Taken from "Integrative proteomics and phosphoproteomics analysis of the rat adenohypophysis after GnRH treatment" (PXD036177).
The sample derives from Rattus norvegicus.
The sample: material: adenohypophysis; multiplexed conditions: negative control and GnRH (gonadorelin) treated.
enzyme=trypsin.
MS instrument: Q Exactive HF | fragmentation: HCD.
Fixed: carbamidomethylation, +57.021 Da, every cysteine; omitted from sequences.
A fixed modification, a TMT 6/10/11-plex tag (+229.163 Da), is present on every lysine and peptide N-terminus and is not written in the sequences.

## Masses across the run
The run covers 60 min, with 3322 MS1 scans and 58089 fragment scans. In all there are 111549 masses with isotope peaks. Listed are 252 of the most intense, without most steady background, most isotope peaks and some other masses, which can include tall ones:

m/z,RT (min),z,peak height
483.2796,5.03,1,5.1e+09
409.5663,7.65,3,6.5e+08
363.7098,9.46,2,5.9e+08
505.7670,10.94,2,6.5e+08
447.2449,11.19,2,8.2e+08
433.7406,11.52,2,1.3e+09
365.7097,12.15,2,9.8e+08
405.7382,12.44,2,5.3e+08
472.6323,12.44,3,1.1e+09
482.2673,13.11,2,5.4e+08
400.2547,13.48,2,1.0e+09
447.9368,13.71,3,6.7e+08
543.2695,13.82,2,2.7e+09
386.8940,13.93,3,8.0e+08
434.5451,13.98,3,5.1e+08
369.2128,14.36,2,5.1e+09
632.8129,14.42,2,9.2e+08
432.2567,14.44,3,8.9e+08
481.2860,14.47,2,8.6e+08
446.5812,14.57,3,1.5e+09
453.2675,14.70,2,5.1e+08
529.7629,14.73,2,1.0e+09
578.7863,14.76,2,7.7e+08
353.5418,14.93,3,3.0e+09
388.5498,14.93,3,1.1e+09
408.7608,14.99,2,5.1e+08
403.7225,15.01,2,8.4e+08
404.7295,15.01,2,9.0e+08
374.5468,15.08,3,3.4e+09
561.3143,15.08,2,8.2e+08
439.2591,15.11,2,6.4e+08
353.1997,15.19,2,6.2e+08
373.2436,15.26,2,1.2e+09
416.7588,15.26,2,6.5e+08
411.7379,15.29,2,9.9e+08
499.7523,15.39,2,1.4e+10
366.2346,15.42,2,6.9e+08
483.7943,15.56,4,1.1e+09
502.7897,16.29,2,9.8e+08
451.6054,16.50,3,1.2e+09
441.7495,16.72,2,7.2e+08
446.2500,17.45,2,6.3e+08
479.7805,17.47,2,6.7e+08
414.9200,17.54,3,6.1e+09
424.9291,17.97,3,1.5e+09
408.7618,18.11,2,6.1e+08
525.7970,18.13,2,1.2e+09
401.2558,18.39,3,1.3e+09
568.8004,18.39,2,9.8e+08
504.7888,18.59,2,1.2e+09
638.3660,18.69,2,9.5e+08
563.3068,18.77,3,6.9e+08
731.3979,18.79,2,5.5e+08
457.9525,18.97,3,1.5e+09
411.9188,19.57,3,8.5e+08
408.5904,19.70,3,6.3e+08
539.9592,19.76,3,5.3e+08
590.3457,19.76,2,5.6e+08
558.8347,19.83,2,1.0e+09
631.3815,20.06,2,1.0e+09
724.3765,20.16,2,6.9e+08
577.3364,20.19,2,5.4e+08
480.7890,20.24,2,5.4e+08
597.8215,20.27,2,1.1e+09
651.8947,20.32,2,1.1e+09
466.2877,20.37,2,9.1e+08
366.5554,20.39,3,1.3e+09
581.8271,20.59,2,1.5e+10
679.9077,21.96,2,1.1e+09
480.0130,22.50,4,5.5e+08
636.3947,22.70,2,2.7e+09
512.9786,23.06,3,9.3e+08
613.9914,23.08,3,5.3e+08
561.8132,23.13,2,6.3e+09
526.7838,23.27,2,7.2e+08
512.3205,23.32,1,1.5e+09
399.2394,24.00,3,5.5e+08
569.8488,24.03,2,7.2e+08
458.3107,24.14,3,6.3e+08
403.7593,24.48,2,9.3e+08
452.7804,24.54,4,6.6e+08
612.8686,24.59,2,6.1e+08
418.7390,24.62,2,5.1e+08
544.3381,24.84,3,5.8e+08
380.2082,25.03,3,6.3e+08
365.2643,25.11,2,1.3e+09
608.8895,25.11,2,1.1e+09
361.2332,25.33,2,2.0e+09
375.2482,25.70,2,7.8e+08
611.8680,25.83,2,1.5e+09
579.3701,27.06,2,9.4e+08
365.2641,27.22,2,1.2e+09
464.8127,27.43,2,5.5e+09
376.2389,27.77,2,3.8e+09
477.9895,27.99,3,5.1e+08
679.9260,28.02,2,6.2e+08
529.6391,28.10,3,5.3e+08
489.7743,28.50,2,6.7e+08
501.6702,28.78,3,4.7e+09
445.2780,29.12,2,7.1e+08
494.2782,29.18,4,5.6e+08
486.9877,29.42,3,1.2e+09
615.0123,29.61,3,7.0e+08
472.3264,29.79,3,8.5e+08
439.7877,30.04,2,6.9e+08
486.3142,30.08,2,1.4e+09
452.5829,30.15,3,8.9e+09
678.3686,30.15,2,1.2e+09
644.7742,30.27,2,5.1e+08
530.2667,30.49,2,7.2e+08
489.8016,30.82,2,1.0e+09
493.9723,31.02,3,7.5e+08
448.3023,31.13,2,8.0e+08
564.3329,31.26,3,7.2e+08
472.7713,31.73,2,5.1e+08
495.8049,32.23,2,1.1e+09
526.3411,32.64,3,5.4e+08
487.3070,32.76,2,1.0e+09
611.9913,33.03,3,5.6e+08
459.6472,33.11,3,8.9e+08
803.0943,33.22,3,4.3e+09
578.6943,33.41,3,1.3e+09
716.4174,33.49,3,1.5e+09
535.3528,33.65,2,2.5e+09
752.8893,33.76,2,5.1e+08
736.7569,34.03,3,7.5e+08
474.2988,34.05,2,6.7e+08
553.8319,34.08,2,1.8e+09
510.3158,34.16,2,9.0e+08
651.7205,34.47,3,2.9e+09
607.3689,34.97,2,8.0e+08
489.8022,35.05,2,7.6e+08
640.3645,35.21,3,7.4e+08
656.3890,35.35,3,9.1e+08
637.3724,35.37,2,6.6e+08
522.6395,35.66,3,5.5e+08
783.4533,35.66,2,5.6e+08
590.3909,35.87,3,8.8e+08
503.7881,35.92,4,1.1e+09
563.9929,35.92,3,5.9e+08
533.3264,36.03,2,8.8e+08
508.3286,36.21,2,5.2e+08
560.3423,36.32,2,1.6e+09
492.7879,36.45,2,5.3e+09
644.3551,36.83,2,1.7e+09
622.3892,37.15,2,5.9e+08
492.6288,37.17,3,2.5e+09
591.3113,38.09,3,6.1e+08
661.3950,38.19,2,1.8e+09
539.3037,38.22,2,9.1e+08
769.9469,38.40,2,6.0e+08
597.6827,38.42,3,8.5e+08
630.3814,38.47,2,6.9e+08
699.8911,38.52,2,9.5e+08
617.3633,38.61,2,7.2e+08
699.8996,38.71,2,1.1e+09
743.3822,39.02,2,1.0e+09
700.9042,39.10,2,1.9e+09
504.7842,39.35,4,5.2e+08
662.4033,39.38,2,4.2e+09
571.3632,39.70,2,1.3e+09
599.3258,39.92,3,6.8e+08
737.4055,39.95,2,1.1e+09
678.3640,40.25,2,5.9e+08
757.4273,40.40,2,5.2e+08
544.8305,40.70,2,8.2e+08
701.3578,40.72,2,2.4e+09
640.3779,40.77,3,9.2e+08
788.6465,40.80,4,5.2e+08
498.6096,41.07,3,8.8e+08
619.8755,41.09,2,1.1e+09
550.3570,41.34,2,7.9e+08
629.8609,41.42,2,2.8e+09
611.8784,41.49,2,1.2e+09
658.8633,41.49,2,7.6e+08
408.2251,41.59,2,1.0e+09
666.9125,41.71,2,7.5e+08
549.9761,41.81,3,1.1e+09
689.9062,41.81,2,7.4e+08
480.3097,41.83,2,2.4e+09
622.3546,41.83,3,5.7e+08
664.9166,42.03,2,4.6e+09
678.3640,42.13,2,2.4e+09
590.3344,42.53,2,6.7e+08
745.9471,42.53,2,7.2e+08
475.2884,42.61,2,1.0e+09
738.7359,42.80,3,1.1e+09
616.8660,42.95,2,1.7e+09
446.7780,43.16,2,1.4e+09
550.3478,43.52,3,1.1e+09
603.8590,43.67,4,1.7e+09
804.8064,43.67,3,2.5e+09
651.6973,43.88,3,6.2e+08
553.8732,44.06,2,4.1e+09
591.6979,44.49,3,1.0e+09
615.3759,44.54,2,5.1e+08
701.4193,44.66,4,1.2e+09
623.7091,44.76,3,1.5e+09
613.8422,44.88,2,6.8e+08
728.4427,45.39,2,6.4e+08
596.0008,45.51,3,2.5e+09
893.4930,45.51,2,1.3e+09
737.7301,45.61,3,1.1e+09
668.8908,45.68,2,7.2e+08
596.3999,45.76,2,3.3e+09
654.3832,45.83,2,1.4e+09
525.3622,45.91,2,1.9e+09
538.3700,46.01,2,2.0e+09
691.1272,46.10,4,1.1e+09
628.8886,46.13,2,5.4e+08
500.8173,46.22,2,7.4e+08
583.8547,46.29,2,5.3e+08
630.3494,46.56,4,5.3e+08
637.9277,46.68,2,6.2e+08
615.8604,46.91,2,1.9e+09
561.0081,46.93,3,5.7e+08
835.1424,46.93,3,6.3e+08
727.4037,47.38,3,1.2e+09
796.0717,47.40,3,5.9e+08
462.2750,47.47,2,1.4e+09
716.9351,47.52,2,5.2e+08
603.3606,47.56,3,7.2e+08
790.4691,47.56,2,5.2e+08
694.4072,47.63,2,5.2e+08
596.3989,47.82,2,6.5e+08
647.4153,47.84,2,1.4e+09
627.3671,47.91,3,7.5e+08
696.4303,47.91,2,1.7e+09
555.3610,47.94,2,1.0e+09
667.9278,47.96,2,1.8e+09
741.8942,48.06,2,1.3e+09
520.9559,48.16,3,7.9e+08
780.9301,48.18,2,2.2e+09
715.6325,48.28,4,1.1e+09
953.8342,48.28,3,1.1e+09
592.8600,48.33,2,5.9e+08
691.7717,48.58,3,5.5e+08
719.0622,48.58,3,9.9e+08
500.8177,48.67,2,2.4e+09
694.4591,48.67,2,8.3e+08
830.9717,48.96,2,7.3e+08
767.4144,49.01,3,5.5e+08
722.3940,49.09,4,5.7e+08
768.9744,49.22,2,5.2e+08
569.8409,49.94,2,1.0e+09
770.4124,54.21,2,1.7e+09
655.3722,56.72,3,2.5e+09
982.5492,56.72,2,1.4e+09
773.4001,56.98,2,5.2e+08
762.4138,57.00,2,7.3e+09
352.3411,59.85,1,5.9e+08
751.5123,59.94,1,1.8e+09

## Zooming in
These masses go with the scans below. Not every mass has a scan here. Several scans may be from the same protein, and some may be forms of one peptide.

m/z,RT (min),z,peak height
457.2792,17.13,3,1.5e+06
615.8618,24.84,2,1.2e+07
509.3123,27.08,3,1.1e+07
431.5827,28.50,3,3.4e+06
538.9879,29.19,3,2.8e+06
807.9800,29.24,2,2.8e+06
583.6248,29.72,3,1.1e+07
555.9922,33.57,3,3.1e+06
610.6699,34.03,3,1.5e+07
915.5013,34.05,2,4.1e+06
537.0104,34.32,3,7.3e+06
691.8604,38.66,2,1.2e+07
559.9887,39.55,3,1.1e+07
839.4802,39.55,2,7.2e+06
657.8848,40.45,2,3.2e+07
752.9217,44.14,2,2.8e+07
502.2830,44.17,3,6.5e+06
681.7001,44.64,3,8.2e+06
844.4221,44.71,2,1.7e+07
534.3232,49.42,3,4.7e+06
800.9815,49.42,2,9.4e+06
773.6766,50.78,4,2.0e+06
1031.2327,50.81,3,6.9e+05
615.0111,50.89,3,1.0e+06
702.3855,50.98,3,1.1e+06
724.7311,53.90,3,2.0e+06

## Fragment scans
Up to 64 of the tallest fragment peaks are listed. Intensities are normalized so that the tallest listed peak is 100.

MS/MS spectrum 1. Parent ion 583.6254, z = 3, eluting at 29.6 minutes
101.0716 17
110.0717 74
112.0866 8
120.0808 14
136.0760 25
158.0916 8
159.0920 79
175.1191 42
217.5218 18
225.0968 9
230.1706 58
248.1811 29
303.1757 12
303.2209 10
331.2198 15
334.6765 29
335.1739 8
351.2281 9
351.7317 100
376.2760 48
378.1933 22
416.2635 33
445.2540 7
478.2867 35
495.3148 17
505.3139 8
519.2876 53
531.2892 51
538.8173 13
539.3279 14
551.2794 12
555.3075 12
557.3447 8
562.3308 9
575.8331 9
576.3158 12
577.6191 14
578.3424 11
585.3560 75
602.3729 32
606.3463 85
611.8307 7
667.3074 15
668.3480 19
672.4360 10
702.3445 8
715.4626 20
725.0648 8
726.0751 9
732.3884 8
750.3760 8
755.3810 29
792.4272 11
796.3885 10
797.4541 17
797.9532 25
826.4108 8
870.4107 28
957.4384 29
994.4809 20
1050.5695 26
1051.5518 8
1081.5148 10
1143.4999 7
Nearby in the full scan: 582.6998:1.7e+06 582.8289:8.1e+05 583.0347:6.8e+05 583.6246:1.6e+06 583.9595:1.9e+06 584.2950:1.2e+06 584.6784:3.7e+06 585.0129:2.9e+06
Candidate: TFQWSDSHDIQR - 99%
Source protein: Dol-P-Glc:Glc(2)Man(9)GlcNAc(2)-PP-Dol alpha-1,2-glucosyltransferase (Alg10b, O88788)
Assignments:
ion	m/z
y1	175.1191
y2	303.1757
y3	416.2635
y4	531.2892
y5	668.3480
y5(2+)	334.6765
y6	755.3810
y6(2+)	378.1933
y7	870.4107
y8	957.4384
b1	331.2198
b2	478.2867
b3	606.3463
b4	792.4272
b6	994.4809
b7	1081.5148
b9(2+)	667.3074
y1-NH3	158.0916
a1	303.2209
a3	578.3424
prec-H2O(3+)	577.6191
internal SH	225.0968
imm Q	101.0716
imm H	110.0717
imm R-NH3	112.0866
imm F	120.0808
imm W	159.0920
tag ion	230.1706

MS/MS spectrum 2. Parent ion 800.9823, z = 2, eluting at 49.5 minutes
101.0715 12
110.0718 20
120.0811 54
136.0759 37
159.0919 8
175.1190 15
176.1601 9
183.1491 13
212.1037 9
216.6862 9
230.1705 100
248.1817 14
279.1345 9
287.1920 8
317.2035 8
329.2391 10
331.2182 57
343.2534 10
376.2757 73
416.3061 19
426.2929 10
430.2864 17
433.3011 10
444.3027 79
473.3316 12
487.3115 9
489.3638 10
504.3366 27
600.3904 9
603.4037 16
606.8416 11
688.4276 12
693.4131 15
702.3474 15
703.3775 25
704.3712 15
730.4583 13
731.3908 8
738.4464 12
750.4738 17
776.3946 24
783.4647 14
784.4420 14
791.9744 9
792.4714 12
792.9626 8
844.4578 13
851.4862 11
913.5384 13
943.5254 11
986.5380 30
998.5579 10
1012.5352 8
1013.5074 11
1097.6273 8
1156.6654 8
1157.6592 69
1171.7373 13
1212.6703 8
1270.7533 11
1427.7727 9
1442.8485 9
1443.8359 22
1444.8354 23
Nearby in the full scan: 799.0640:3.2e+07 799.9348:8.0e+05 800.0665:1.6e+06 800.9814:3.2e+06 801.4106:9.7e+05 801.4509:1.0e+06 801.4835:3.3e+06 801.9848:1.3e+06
Candidate: TLPFYFVQK - 99%
Source protein: Protein mono-ADP-ribosyltransferase PARP12 (Parp12, A6IET7)
Assignments:
ion	m/z
y1	376.2757
y2	504.3366
y3	603.4037
y4	750.4738
y5	913.5384
y7	1157.6592
y8	1270.7533
b1	331.2182
b2	444.3027
b4	688.4276
b5	851.4862
b6	998.5579
b7	1097.6273
y2-NH3	487.3115
b2-H2O	426.2929
a2	416.3061
prec-H2O(2+)	791.9744
prec-NH3(2+)	792.4714
imm Q	101.0715
imm F	120.0811
imm Y	136.0759
tag ion	230.1705

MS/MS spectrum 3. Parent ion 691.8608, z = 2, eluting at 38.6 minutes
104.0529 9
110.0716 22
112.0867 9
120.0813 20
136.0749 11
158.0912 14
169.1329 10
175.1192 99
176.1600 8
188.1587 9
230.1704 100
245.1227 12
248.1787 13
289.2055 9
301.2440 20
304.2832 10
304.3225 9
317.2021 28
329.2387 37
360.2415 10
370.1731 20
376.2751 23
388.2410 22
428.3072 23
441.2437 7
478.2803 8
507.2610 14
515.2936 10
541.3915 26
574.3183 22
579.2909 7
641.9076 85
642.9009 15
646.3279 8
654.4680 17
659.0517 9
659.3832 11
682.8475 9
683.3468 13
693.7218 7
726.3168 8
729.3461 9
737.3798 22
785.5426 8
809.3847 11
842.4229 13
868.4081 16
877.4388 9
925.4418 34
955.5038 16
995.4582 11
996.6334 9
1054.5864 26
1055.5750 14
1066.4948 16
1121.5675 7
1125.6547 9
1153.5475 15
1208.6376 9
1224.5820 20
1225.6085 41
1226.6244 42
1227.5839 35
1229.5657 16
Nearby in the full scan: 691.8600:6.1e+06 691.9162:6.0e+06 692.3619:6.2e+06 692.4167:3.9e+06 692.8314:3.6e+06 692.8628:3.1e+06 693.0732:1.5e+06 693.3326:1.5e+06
Candidate: SAWYMGPVSR - 99%
Source protein: Crk-like protein (Crkl, Q5U2U2)
Assignments:
ion	m/z
y1	175.1192
y5	515.2936
y6	646.3279
y7	809.3847
y8	995.4582
y9	1066.4948
b1	317.2021
b2	388.2410
b3	574.3183
b4	737.3798
b5	868.4081
b6	925.4418
b8	1121.5675
y1-NH3	158.0912
y2-NH3	245.1227
y4-NH3	441.2437
a1	289.2055
a2	360.2415
prec-H2O(2+)	682.8475
prec-NH3(2+)	683.3468
imm M	104.0529
imm R-NH3	112.0867
imm Y	136.0749
tag ion	230.1704

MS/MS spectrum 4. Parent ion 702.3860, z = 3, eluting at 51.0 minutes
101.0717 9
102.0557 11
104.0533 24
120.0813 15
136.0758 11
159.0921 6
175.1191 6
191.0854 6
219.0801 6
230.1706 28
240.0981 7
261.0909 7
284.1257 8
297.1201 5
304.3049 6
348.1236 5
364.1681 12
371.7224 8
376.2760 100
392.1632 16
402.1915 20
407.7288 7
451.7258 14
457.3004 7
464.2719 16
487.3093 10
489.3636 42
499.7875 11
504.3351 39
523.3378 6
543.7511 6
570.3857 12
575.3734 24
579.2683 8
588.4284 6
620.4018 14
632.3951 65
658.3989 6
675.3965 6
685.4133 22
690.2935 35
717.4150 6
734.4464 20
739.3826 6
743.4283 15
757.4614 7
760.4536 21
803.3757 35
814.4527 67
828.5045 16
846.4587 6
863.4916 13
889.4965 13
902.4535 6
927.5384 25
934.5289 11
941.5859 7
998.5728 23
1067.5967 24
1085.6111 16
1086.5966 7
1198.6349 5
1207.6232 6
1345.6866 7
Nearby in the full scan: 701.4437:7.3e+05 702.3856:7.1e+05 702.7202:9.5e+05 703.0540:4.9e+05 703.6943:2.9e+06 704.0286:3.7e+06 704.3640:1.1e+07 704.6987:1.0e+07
Candidate: NLLDEIASMEQGAQK - 99%
Source protein: Periplakin (Ppl, A6K4P2)
Assignments:
ion	m/z
y1	376.2760
y2	504.3351
y3	575.3734
y4	632.3951
y5	760.4536
y6	889.4965
b2	457.3004
b3	570.3857
b4	685.4133
b5	814.4527
b6	927.5384
b7	998.5728
b8	1085.6111
b10	1345.6866
y2-NH3	487.3093
y5-NH3	743.4283
b8-H2O	1067.5967
b9-H2O	1198.6349
internal SM-CO	191.0854
internal SM	219.0801
internal ME	261.0909
internal SME	348.1236
imm Q	101.0717
imm E	102.0557
imm M	104.0533
tag ion	230.1706

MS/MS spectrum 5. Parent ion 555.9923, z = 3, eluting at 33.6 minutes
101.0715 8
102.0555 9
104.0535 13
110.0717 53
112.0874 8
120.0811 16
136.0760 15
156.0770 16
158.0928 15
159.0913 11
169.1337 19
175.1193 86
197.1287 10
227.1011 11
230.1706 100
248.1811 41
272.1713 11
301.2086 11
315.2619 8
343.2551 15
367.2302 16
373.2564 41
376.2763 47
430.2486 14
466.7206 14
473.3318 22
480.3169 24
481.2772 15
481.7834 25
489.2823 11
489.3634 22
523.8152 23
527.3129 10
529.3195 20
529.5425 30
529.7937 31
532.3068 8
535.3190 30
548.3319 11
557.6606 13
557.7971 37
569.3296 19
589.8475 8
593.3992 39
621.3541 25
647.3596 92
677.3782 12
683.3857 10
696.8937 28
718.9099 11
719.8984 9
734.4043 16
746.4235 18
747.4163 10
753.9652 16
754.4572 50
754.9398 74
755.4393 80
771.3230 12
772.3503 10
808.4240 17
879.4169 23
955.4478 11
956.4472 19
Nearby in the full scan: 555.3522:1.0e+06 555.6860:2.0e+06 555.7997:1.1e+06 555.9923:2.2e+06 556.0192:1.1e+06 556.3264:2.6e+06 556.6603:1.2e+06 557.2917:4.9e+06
Candidate: ALDKYEDVVR - 99%
Source protein: Periplakin (Ppl, A6K4P2)
Assignments:
ion	m/z
y1	175.1193
y3	373.2564
y7(2+)	569.3296
y9(2+)	683.3857
b1	301.2086
b3	529.3195
b6(2+)	589.8475
b7(2+)	647.3596
b8(2+)	696.8937
b9(2+)	746.4235
y1-NH3	158.0928
imm E	102.0555
imm R-NH3	112.0874
imm Y	136.0760
tag ion	230.1706

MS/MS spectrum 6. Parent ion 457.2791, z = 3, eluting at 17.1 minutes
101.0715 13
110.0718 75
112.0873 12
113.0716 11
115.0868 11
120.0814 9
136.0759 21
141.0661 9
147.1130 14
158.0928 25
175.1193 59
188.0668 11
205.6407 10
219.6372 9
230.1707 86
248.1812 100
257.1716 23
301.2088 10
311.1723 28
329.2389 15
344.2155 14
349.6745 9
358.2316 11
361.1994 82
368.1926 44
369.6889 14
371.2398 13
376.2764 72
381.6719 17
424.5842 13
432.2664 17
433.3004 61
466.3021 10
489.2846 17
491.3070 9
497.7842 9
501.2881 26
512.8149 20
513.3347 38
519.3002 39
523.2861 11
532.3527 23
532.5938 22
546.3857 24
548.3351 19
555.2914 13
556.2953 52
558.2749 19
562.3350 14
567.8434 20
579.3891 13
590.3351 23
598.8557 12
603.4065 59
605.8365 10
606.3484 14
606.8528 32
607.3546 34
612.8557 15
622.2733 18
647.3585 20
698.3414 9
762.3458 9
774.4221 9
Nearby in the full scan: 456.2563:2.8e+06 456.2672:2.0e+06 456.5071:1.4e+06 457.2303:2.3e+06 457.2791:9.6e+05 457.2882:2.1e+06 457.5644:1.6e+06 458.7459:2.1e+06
Candidate: RPLPEGDK - 90%
Source protein: Uridine diphosphate glucose pyrophosphatase NUDT22 (Nudt22, Q6P9U1)
Assignments:
ion	m/z
y1	376.2764
y2	491.3070
y5	774.4221
b7(2+)	497.7842
b2-NH3	466.3021
b3-NH3	579.3891
imm R-NH3	112.0873
tag ion	230.1707

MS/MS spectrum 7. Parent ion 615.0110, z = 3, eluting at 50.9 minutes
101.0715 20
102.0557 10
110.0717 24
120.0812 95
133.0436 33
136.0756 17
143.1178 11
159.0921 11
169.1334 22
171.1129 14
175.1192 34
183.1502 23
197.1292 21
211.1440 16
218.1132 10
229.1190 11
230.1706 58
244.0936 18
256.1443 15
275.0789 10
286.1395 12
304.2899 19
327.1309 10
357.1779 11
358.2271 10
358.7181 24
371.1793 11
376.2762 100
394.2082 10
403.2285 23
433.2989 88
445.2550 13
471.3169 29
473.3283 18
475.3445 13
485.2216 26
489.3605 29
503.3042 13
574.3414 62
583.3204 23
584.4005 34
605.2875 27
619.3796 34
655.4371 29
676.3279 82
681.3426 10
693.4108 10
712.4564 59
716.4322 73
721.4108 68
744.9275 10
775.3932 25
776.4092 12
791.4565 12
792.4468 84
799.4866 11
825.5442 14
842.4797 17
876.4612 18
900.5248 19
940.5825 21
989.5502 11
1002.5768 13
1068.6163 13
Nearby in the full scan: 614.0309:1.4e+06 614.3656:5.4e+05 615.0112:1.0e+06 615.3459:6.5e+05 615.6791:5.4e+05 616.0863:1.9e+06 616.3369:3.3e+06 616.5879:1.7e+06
Candidate: QLLAGLDQVASDLDR - 99%
Source protein: Periplakin (Ppl, A6K4P2)
Assignments:
ion	m/z
y1	175.1192
y3	403.2285
y5	605.2875
y6	676.3279
y7	775.3932
b1	358.2271
b2	471.3169
b3	584.4005
b4	655.4371
b5	712.4564
b6	825.5442
b7	940.5825
b8	1068.6163
internal GLD	286.1395
internal LDQ	357.1779
imm Q	101.0715
tag ion	230.1706

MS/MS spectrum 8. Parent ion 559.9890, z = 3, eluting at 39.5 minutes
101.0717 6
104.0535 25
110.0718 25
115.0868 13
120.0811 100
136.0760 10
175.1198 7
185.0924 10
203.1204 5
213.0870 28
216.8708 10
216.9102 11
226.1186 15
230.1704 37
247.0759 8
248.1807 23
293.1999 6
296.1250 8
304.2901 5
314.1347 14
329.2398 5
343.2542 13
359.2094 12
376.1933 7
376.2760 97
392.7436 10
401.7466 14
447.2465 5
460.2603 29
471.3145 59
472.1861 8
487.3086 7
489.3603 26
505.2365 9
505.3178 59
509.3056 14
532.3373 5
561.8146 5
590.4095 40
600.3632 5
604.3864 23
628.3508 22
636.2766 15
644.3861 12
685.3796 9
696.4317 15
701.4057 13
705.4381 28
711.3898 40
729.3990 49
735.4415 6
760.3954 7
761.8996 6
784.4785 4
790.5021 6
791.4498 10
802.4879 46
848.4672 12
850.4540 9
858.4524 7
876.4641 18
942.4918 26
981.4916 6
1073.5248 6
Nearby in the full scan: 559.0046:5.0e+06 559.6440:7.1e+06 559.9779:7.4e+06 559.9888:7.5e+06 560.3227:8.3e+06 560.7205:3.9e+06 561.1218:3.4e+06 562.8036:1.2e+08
Candidate: ETPATFPDTIK - 99%
Source protein: Neurobeachin (Nbea, A0A8I6AP41)
Assignments:
ion	m/z
y1	376.2760
y2	489.3603
y3	590.4095
y4	705.4381
y5	802.4879
y5(2+)	401.7466
b1	359.2094
b2	460.2603
b4	628.3508
b5	729.3990
b6	876.4641
y5-H2O	784.4785
y5-H2O(2+)	392.7436
b5-H2O	711.3898
b6-H2O	858.4524
a5	701.4057
a6	848.4672
internal PD-CO	185.0924
internal PD	213.0870
internal PDT-H2O	296.1250
internal PDT	314.1347
imm F	120.0811
tag ion	230.1704

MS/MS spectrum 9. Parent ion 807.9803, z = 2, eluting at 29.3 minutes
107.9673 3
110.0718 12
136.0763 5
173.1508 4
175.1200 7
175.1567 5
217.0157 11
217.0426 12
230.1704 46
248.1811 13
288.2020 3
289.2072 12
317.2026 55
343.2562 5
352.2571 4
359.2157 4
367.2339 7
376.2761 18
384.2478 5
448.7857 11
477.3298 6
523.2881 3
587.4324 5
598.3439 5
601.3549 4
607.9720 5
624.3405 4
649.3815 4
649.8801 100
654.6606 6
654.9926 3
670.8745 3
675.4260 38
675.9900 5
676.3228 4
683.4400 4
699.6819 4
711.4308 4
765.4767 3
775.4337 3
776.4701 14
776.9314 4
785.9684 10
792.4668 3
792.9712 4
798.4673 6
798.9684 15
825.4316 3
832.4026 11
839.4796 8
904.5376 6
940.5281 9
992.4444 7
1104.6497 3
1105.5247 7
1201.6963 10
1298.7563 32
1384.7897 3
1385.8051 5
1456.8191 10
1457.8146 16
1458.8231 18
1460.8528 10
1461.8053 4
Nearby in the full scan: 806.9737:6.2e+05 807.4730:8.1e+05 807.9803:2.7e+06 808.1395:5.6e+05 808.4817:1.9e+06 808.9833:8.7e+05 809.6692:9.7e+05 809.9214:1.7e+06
Candidate: SPPSLQTPTTK - 99%
Source protein: Metastasis associated 1 family, member 3 (Mta3, A0A0G2JTK6)
Assignments:
ion	m/z
y1	376.2761
y2	477.3298
y4	675.4260
y5	776.4701
y6	904.5376
y8	1104.6497
y9	1201.6963
y9(2+)	601.3549
y10	1298.7563
y10(2+)	649.8801
b1	317.2026
b4	598.3439
b5	711.4308
b6	839.4796
b7	940.5281
a1	289.2072
prec-H2O(2+)	798.9684
internal PPSLQ	523.2881
internal PPSLQT	624.3405
tag ion	230.1704

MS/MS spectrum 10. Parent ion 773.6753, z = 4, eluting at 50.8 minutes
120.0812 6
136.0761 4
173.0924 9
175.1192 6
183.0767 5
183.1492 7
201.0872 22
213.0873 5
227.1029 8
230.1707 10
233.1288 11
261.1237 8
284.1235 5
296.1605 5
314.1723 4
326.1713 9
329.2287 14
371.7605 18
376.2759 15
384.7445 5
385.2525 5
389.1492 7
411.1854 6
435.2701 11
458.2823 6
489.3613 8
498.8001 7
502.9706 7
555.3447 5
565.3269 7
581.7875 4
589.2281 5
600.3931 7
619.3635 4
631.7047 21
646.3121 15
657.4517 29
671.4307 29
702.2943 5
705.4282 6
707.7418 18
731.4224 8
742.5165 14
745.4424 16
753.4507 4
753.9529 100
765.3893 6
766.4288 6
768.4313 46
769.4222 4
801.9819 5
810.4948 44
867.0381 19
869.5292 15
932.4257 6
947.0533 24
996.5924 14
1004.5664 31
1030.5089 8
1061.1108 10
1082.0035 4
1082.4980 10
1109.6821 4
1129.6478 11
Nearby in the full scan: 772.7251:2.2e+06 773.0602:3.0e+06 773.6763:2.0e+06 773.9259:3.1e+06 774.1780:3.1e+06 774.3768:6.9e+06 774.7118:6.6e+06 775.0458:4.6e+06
Candidate: SLVAAPVEIAECGPEPIPYPDPALK - 90%
Source protein: Neurobeachin (Nbea, A0A8I6AP41)
Assignments:
ion	m/z
y1	376.2759
y2	489.3613
y4	657.4517
y4(2+)	329.2287
y6	869.5292
y6(2+)	435.2701
y8	1129.6478
y8(2+)	565.3269
b4	600.3931
b5	671.4307
b8	996.5924
b9	1109.6821
prec-NH3(4+)	769.4222
internal GPE	284.1235
internal EIA-H2O	296.1605
internal EIA	314.1723
internal PVE	326.1713
imm Y	136.0761
tag ion	230.1707

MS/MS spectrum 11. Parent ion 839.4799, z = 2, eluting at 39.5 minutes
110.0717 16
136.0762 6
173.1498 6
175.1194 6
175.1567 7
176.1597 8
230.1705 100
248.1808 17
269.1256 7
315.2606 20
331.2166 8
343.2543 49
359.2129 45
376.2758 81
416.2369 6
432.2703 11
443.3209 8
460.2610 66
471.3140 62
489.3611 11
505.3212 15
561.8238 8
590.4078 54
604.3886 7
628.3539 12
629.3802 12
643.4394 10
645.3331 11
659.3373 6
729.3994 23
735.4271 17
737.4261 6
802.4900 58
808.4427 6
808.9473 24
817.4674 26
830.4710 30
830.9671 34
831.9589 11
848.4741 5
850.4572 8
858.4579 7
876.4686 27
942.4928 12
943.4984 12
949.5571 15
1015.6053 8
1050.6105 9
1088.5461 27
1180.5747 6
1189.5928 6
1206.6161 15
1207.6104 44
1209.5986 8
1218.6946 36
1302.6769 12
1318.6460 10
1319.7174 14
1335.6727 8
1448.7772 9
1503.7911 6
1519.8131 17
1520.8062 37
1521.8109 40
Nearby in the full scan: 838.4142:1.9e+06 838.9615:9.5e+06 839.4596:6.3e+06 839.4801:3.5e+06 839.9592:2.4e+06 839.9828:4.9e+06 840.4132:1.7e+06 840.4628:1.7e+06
Same neutral mass as scan 8, at another charge and at about the same time. Shared peaks include scan 8's b2, b4, b5, b6, y1, y2, y3 and y5.
Candidate: ETPATFPDTIK - 99%
Source protein: Neurobeachin (Nbea, A0A8I6AP41)
Assignments:
ion	m/z
y1	376.2758
y2	489.3611
y3	590.4078
y5	802.4900
y6	949.5571
y7	1050.6105
y9	1218.6946
b1	359.2129
b2	460.2610
b4	628.3539
b5	729.3994
b6	876.4686
b8	1088.5461
b9	1189.5928
b10	1302.6769
b6-H2O	858.4579
a1	331.2166
a2	432.2703
a6	848.4741
prec-H2O(2+)	830.4710
prec-NH3(2+)	830.9671
tag ion	230.1705
Another precursor seems to contribute: IQPQMDMVEK (2+, m/z 838.96): b2 471.3140, y2 505.3212, y3 604.3886, y4 735.4271, y5 850.4572, b6 942.4928

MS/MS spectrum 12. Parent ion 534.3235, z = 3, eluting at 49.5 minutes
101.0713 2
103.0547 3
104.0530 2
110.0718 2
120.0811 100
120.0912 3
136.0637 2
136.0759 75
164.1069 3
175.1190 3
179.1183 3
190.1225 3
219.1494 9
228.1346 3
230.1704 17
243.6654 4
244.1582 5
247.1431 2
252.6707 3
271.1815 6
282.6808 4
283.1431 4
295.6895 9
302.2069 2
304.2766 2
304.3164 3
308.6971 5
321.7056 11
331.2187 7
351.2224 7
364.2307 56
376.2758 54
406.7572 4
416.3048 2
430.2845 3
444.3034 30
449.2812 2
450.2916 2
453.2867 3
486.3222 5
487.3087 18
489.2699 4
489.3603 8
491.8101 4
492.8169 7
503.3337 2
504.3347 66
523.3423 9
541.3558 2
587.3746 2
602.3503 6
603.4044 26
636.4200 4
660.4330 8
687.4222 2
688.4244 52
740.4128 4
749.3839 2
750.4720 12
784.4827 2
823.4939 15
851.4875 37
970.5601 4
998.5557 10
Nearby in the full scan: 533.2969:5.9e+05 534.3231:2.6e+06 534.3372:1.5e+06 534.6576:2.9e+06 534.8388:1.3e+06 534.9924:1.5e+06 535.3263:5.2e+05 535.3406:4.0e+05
The same neutral mass as scan 2, at another charge and at about the same time. The peaks in common include scan 2's b2, b4, b5, b6, y1, y2, y3 and y4.
Candidate: TLPFYFVQK - 99%
Source protein: Protein mono-ADP-ribosyltransferase PARP12 (Parp12, A6IET7)
Assignments:
ion	m/z
y1	376.2758
y2	504.3347
y2(2+)	252.6707
y3	603.4044
y3(2+)	302.2069
y4	750.4720
b1	331.2187
b2	444.3034
b3	541.3558
b4	688.4244
b5	851.4875
b6	998.5557
y2-H2O	486.3222
y2-NH3	487.3087
y2-NH3(2+)	244.1582
b3-H2O	523.3423
a2	416.3048
a4	660.4330
a5	823.4939
a6	970.5601
internal FV-CO	219.1494
internal VQ	228.1346
internal FV	247.1431
imm Q	101.0713
imm F	120.0811
imm Y	136.0759
tag ion	230.1704

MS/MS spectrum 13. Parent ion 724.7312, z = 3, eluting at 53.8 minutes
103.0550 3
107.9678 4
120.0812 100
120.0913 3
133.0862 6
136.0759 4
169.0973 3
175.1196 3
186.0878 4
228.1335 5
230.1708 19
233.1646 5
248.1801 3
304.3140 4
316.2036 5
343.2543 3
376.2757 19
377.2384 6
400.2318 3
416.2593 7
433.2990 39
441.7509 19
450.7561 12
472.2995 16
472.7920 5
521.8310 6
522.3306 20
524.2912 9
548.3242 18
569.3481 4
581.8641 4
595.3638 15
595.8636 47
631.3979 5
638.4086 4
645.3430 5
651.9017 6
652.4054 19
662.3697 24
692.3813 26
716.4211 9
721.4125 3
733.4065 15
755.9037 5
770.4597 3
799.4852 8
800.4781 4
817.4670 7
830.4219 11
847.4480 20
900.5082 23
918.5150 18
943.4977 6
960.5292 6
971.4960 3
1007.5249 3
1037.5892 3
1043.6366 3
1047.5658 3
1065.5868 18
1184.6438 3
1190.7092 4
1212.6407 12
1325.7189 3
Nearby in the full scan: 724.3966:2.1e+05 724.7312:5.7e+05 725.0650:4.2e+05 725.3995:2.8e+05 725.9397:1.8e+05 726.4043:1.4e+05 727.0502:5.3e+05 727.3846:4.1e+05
Candidate: IEPFTTFFLNANDGK - 99%
Source protein: Neurobeachin (Nbea, A0A8I6AP41)
Assignments:
ion	m/z
y1	376.2757
y2	433.2990
y3	548.3242
y4	662.3697
y5	733.4065
y6	847.4480
y7	960.5292
b1	343.2543
b2	472.2995
b3	569.3481
b4	716.4211
b5	817.4670
b6	918.5150
b7	1065.5868
b8	1212.6407
b9	1325.7189
y4-NH3	645.3430
y6-NH3	830.4219
y7-NH3	943.4977
b6-H2O	900.5082
b7-H2O	1047.5658
a7	1037.5892
internal NA	186.0878
internal LN	228.1335
imm F	120.0812
tag ion	230.1708

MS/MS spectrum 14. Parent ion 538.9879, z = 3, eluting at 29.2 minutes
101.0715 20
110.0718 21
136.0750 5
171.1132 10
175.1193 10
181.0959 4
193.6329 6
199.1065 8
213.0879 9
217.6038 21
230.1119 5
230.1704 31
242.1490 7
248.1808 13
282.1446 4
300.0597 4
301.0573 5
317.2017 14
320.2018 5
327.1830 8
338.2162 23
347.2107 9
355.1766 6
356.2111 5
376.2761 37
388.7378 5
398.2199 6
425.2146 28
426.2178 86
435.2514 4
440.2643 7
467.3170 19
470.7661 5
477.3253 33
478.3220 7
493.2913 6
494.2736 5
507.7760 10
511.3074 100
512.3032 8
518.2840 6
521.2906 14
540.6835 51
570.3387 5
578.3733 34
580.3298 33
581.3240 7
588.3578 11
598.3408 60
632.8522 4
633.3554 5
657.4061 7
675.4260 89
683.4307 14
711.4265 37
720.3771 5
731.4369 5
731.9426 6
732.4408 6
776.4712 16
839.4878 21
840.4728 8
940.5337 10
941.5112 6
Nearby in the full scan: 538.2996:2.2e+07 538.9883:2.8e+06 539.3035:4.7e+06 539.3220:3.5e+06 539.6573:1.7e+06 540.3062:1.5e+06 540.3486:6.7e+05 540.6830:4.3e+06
The same neutral mass as scan 9, at another charge and at about the same time. Recurring here: scan 9's b4, b5, b6, b7, y1, y2, y4 and y5.
Candidate: SPPSLQTPTTK - 99%
Source protein: Metastasis associated 1 family, member 3 (Mta3, A0A0G2JTK6)
Assignments:
ion	m/z
y1	376.2761
y2	477.3253
y3	578.3733
y4	675.4260
y4(2+)	338.2162
y5	776.4712
y5(2+)	388.7378
b1	317.2017
b3	511.3074
b4	598.3408
b5	711.4265
b6	839.4878
b7	940.5337
y4-H2O	657.4061
b3-H2O	493.2913
b4-H2O	580.3298
a5	683.4307
internal TP-CO	171.1132
internal TP-H2O	181.0959
internal TP	199.1065
internal QT	230.1119
internal LQ	242.1490
internal PPS	282.1446
imm Q	101.0715
tag ion	230.1704

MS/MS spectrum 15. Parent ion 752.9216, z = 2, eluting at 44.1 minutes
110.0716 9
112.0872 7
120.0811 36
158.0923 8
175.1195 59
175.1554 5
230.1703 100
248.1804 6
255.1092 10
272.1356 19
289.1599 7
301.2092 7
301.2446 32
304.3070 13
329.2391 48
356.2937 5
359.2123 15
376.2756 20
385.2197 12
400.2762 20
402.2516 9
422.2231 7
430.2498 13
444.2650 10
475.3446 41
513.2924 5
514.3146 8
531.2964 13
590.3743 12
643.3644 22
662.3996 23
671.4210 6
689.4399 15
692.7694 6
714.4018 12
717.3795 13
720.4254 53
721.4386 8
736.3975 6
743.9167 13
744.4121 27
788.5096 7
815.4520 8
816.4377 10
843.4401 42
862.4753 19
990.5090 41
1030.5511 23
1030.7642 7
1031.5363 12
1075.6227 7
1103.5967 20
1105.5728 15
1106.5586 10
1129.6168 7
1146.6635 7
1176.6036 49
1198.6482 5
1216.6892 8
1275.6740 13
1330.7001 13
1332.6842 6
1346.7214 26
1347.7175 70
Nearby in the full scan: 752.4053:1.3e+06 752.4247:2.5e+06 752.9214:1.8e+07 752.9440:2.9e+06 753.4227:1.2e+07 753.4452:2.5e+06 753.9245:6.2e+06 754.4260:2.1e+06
Candidate: VANEAEFILNR - 99%
Source protein: Neurobeachin (Nbea, A0A8I6AP41)
Assignments:
ion	m/z
y1	175.1195
y2	289.1599
y3	402.2516
y5	662.3996
y7	862.4753
y9	1105.5728
y10	1176.6036
b1	329.2391
b2	400.2762
b3	514.3146
b4	643.3644
b5	714.4018
b6	843.4401
b7	990.5090
b8	1103.5967
b9	1216.6892
b10	1330.7001
y1-NH3	158.0923
y2-NH3	272.1356
y3-NH3	385.2197
b9-H2O	1198.6482
a1	301.2446
a6	815.4520
prec-H2O(2+)	743.9167
prec-NH3(2+)	744.4121
imm R-NH3	112.0872
imm F	120.0811
tag ion	230.1703
Another precursor seems to contribute: EATWVVDVK (2+, m/z 752.94): y1 376.2756, b2 430.2498, y2 475.3446, b3 531.2964, y3 590.3743, y4 689.4399, b4 717.3795, y5 788.5096, b8 1129.6168

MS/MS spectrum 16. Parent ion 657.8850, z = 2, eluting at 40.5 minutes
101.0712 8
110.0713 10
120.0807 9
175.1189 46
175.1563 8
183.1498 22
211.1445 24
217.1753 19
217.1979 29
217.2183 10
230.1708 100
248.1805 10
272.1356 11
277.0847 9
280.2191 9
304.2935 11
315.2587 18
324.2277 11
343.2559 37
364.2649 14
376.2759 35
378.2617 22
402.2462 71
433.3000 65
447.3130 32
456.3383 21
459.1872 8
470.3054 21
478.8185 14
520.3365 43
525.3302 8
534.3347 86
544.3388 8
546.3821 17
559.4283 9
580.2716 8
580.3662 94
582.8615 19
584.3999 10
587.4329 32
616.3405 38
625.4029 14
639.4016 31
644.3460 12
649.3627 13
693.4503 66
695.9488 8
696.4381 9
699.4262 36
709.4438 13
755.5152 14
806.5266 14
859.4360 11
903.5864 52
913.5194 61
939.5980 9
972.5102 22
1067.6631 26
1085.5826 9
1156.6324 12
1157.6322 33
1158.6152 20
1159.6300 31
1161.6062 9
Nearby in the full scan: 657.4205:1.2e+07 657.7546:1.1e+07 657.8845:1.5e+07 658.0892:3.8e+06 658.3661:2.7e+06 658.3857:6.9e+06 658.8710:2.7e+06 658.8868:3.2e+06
Candidate: LLQDVDINR - 99%
Source protein: Neurobeachin (Nbea, A0A8I6AP41)
Assignments:
ion	m/z
y1	175.1189
y3	402.2462
y5	616.3405
y7	859.4360
y8	972.5102
b1	343.2559
b2	456.3383
b3	584.3999
b4	699.4262
b6	913.5194
y2-NH3	272.1356
a1	315.2587
prec-NH3(2+)	649.3627
imm Q	101.0712
tag ion	230.1708
Another precursor seems to contribute: KPAPSQPLLFGK (3+, m/z 657.42): y1 376.2759, y2 433.3000, y3 580.3662, y4 693.4503, b3 755.5152, y6 903.5864, b5 939.5980, b6 1067.6631

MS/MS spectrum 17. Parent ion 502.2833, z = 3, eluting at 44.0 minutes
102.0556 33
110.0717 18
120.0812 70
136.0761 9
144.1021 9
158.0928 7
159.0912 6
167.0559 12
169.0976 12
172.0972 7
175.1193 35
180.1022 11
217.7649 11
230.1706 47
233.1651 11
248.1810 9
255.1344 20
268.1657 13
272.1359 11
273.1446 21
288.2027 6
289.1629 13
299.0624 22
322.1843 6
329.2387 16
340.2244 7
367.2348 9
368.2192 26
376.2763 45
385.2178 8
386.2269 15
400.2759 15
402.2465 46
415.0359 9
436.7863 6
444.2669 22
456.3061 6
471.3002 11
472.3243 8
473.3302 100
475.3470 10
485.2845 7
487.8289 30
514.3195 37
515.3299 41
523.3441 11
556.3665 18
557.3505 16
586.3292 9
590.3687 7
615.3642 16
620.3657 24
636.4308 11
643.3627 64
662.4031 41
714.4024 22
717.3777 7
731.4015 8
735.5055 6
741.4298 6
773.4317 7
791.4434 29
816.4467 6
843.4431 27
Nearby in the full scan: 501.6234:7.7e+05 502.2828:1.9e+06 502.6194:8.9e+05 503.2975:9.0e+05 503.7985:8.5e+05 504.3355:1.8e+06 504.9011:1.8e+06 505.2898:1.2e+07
Same neutral mass as scan 15, in a different charge state and at about the same time. The peaks in common include scan 15's b3, b4, b5, b6, y1, y2, y3 and y5.
Candidate: VANEAEFILNR - 99%
Source protein: Neurobeachin (Nbea, A0A8I6AP41)
Assignments:
ion	m/z
y1	175.1193
y2	289.1629
y3	402.2465
y4	515.3299
y5	662.4031
y6	791.4434
b1	329.2387
b2	400.2759
b3	514.3195
b4	643.3627
b5	714.4024
b6	843.4431
y1-NH3	158.0928
y2-NH3	272.1359
y3-NH3	385.2178
y6-H2O	773.4317
a4	615.3642
imm E	102.0556
imm F	120.0812
tag ion	230.1706

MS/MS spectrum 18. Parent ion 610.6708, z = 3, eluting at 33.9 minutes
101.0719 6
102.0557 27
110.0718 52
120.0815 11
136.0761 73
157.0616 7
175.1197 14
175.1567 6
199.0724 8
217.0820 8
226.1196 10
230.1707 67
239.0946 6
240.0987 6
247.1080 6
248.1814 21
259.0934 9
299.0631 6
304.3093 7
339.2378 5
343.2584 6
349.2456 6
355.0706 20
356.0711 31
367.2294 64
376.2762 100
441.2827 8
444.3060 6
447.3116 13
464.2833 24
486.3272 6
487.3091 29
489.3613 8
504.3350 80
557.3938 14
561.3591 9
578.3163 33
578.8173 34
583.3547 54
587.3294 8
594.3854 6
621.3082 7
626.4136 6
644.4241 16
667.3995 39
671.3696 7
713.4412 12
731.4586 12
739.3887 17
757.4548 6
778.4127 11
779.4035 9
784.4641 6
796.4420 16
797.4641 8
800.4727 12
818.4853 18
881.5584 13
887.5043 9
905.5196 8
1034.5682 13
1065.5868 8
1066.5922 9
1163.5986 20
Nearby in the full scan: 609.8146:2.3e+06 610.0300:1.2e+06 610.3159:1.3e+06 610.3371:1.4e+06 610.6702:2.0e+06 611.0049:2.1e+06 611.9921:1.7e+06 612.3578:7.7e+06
Candidate: ITLSSSSEEYQK - 99%
Source protein: Protein mono-ADP-ribosyltransferase PARP12 (Parp12, A6IET7)
Assignments:
ion	m/z
y1	376.2762
y2	504.3350
y3	667.3995
y4	796.4420
b1	343.2584
b2	444.3060
b3	557.3938
b4	644.4241
b5	731.4586
b6	818.4853
b7	905.5196
b8	1034.5682
b9	1163.5986
y2-H2O	486.3272
y2-NH3	487.3091
y4-NH3	779.4035
b4-H2O	626.4136
b5-H2O	713.4412
b6-H2O	800.4727
b7-H2O	887.5043
internal SE-H2O	199.0724
internal SE	217.0820
internal EE	259.0934
imm Q	101.0719
imm E	102.0557
imm Y	136.0761
tag ion	230.1707

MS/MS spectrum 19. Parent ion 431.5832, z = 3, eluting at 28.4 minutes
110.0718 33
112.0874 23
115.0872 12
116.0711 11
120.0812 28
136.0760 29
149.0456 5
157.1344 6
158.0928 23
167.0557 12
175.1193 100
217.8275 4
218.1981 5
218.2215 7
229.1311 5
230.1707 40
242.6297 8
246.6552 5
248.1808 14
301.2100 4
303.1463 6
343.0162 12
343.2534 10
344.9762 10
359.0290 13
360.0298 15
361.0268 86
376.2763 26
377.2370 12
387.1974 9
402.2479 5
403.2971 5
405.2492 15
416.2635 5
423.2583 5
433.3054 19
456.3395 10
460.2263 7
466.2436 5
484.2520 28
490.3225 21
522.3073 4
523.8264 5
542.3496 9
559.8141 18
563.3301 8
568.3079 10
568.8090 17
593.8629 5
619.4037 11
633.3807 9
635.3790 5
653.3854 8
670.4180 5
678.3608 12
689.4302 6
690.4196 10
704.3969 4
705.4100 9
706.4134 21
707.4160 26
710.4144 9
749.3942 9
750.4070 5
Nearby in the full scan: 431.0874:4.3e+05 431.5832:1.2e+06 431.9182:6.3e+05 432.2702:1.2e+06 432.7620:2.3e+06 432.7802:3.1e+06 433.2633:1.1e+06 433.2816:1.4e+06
Candidate: FIYRPPDR - 99%
Source protein: Otoferlin (Otof, Q9ERC5)
Assignments:
ion	m/z
y1	175.1193
y3	387.1974
y4	484.2520
y4(2+)	242.6297
b1	377.2370
b2	490.3225
b3	653.3854
b4(2+)	405.2492
b7(2+)	559.8141
y1-NH3	158.0928
y4-H2O	466.2436
b3-H2O	635.3790
imm R-NH3	112.0874
imm F	120.0812
imm Y	136.0760
tag ion	230.1707

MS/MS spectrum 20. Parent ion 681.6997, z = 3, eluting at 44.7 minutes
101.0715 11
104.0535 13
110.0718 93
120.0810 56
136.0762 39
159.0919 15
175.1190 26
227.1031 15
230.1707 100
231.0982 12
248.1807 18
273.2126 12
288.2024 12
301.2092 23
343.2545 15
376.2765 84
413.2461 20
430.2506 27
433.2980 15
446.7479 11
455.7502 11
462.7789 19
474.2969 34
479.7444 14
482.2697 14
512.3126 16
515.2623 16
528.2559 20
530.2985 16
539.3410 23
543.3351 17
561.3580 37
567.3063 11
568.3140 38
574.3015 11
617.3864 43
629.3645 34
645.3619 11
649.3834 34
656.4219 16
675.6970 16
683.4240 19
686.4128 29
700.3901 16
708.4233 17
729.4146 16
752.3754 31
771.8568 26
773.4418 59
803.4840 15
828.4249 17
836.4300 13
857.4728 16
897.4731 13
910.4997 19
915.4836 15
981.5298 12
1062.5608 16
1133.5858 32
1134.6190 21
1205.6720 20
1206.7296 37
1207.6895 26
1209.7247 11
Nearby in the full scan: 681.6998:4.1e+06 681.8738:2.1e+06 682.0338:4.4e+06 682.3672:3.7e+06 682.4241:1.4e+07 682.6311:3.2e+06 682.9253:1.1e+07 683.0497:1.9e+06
Candidate: LMPEQSFAHSFYK - 99%
Source protein: Neurobeachin (Nbea, A0A8I6AP41)
Assignments:
ion	m/z
y1	376.2765
y2	539.3410
y3	686.4128
y4	773.4418
y5	910.4997
y5(2+)	455.7502
y6	981.5298
b1	343.2545
b2	474.2969
b4	700.3901
b6	915.4836
b7	1062.5608
b8	1133.5858
y5-H2O(2+)	446.7479
y6-H2O(2+)	482.2697
b6-H2O	897.4731
prec-H2O(3+)	675.6970
imm Q	101.0715
imm M	104.0535
imm H	110.0718
imm F	120.0810
imm Y	136.0762
tag ion	230.1707

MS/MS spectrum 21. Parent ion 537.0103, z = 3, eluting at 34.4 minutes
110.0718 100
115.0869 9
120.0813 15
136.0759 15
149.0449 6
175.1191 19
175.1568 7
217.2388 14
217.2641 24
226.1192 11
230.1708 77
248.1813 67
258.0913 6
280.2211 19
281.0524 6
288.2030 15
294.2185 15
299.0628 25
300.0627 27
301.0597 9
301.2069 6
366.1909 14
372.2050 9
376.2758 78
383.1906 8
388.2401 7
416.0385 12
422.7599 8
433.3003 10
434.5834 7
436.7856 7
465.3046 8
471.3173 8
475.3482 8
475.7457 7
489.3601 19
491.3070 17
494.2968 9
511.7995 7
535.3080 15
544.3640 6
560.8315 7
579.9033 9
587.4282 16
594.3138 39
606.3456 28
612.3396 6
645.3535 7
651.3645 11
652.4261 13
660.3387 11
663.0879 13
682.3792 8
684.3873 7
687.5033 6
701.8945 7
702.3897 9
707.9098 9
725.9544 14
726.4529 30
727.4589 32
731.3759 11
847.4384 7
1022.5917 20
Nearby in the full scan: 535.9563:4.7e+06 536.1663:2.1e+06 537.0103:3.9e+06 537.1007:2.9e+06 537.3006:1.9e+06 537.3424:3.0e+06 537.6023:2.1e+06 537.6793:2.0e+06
Candidate: KPCIYIK - 99%
Source protein: Otoferlin (Otof, Q9ERC5)
Assignments:
ion	m/z
y1	376.2758
y2	489.3601
y3	652.4261
y6	1022.5917
y6(2+)	511.7995
b1	587.4282
b1(2+)	294.2185
b3(2+)	422.7599
b5(2+)	560.8315
imm Y	136.0759
tag ion	230.1708

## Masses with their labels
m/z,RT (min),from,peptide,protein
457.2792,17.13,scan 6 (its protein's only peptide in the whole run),RPLPEGDK,Nudt22 (rests on one peptide)
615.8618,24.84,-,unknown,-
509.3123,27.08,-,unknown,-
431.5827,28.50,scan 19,FIYRPPDR,Otof
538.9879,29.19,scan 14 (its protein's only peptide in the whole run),SPPSLQTPTTK,Mta3 (rests on one peptide)
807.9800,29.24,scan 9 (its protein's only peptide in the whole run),SPPSLQTPTTK,Mta3 (rests on one peptide)
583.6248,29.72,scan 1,TFQWSDSHDIQR,Alg10b
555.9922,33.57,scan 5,ALDKYEDVVR,Ppl
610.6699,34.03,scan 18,ITLSSSSEEYQK,Parp12
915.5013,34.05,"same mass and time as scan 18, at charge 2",ITLSSSSEEYQK,Parp12
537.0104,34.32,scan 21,KPCIYIK,Otof
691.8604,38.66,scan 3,SAWYMGPVSR,Crkl
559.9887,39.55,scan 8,ETPATFPDTIK,Nbea
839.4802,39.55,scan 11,ETPATFPDTIK,Nbea
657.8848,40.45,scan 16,LLQDVDINR,Nbea
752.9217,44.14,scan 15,VANEAEFILNR,Nbea
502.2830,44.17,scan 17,VANEAEFILNR,Nbea
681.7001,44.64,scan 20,LMPEQSFAHSFYK,Nbea
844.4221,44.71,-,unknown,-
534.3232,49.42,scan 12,TLPFYFVQK,Parp12
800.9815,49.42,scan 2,TLPFYFVQK,Parp12
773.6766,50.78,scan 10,SLVAAPVEIAECGPEPIPYPDPALK,Nbea
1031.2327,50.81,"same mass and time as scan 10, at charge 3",SLVAAPVEIAECGPEPIPYPDPALK,Nbea
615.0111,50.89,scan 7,QLLAGLDQVASDLDR,Ppl
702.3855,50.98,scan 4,NLLDEIASMEQGAQK,Ppl
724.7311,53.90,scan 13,IEPFTTFFLNANDGK,Nbea

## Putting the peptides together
- Scans 2, 12 and 18: 2 peptides of Protein mono-ADP-ribosyltransferase PARP12 (Parp12, A6IET7). These scans cover residues 506-517 and 525-533 of its 706 residues.
- Scans 4, 5 and 7: 3 peptides of Periplakin (Ppl, A6K4P2). These scans cover residues 368-377, 504-518 and 770-784 of its 1754 residues.
- Scans 8, 10, 11, 13, 15, 16, 17 and 20: 6 peptides of Neurobeachin (Nbea, A0A8I6AP41). These scans cover residues 1526-1534, 1619-1642, 1738-1762, 1970-1980 and 2381-2395 of its 2956 residues.
- Scans 19 and 21: 2 peptides of Otoferlin (Otof, Q9ERC5). These scans cover residues 724-730 and 1244-1251 of its 1993 residues.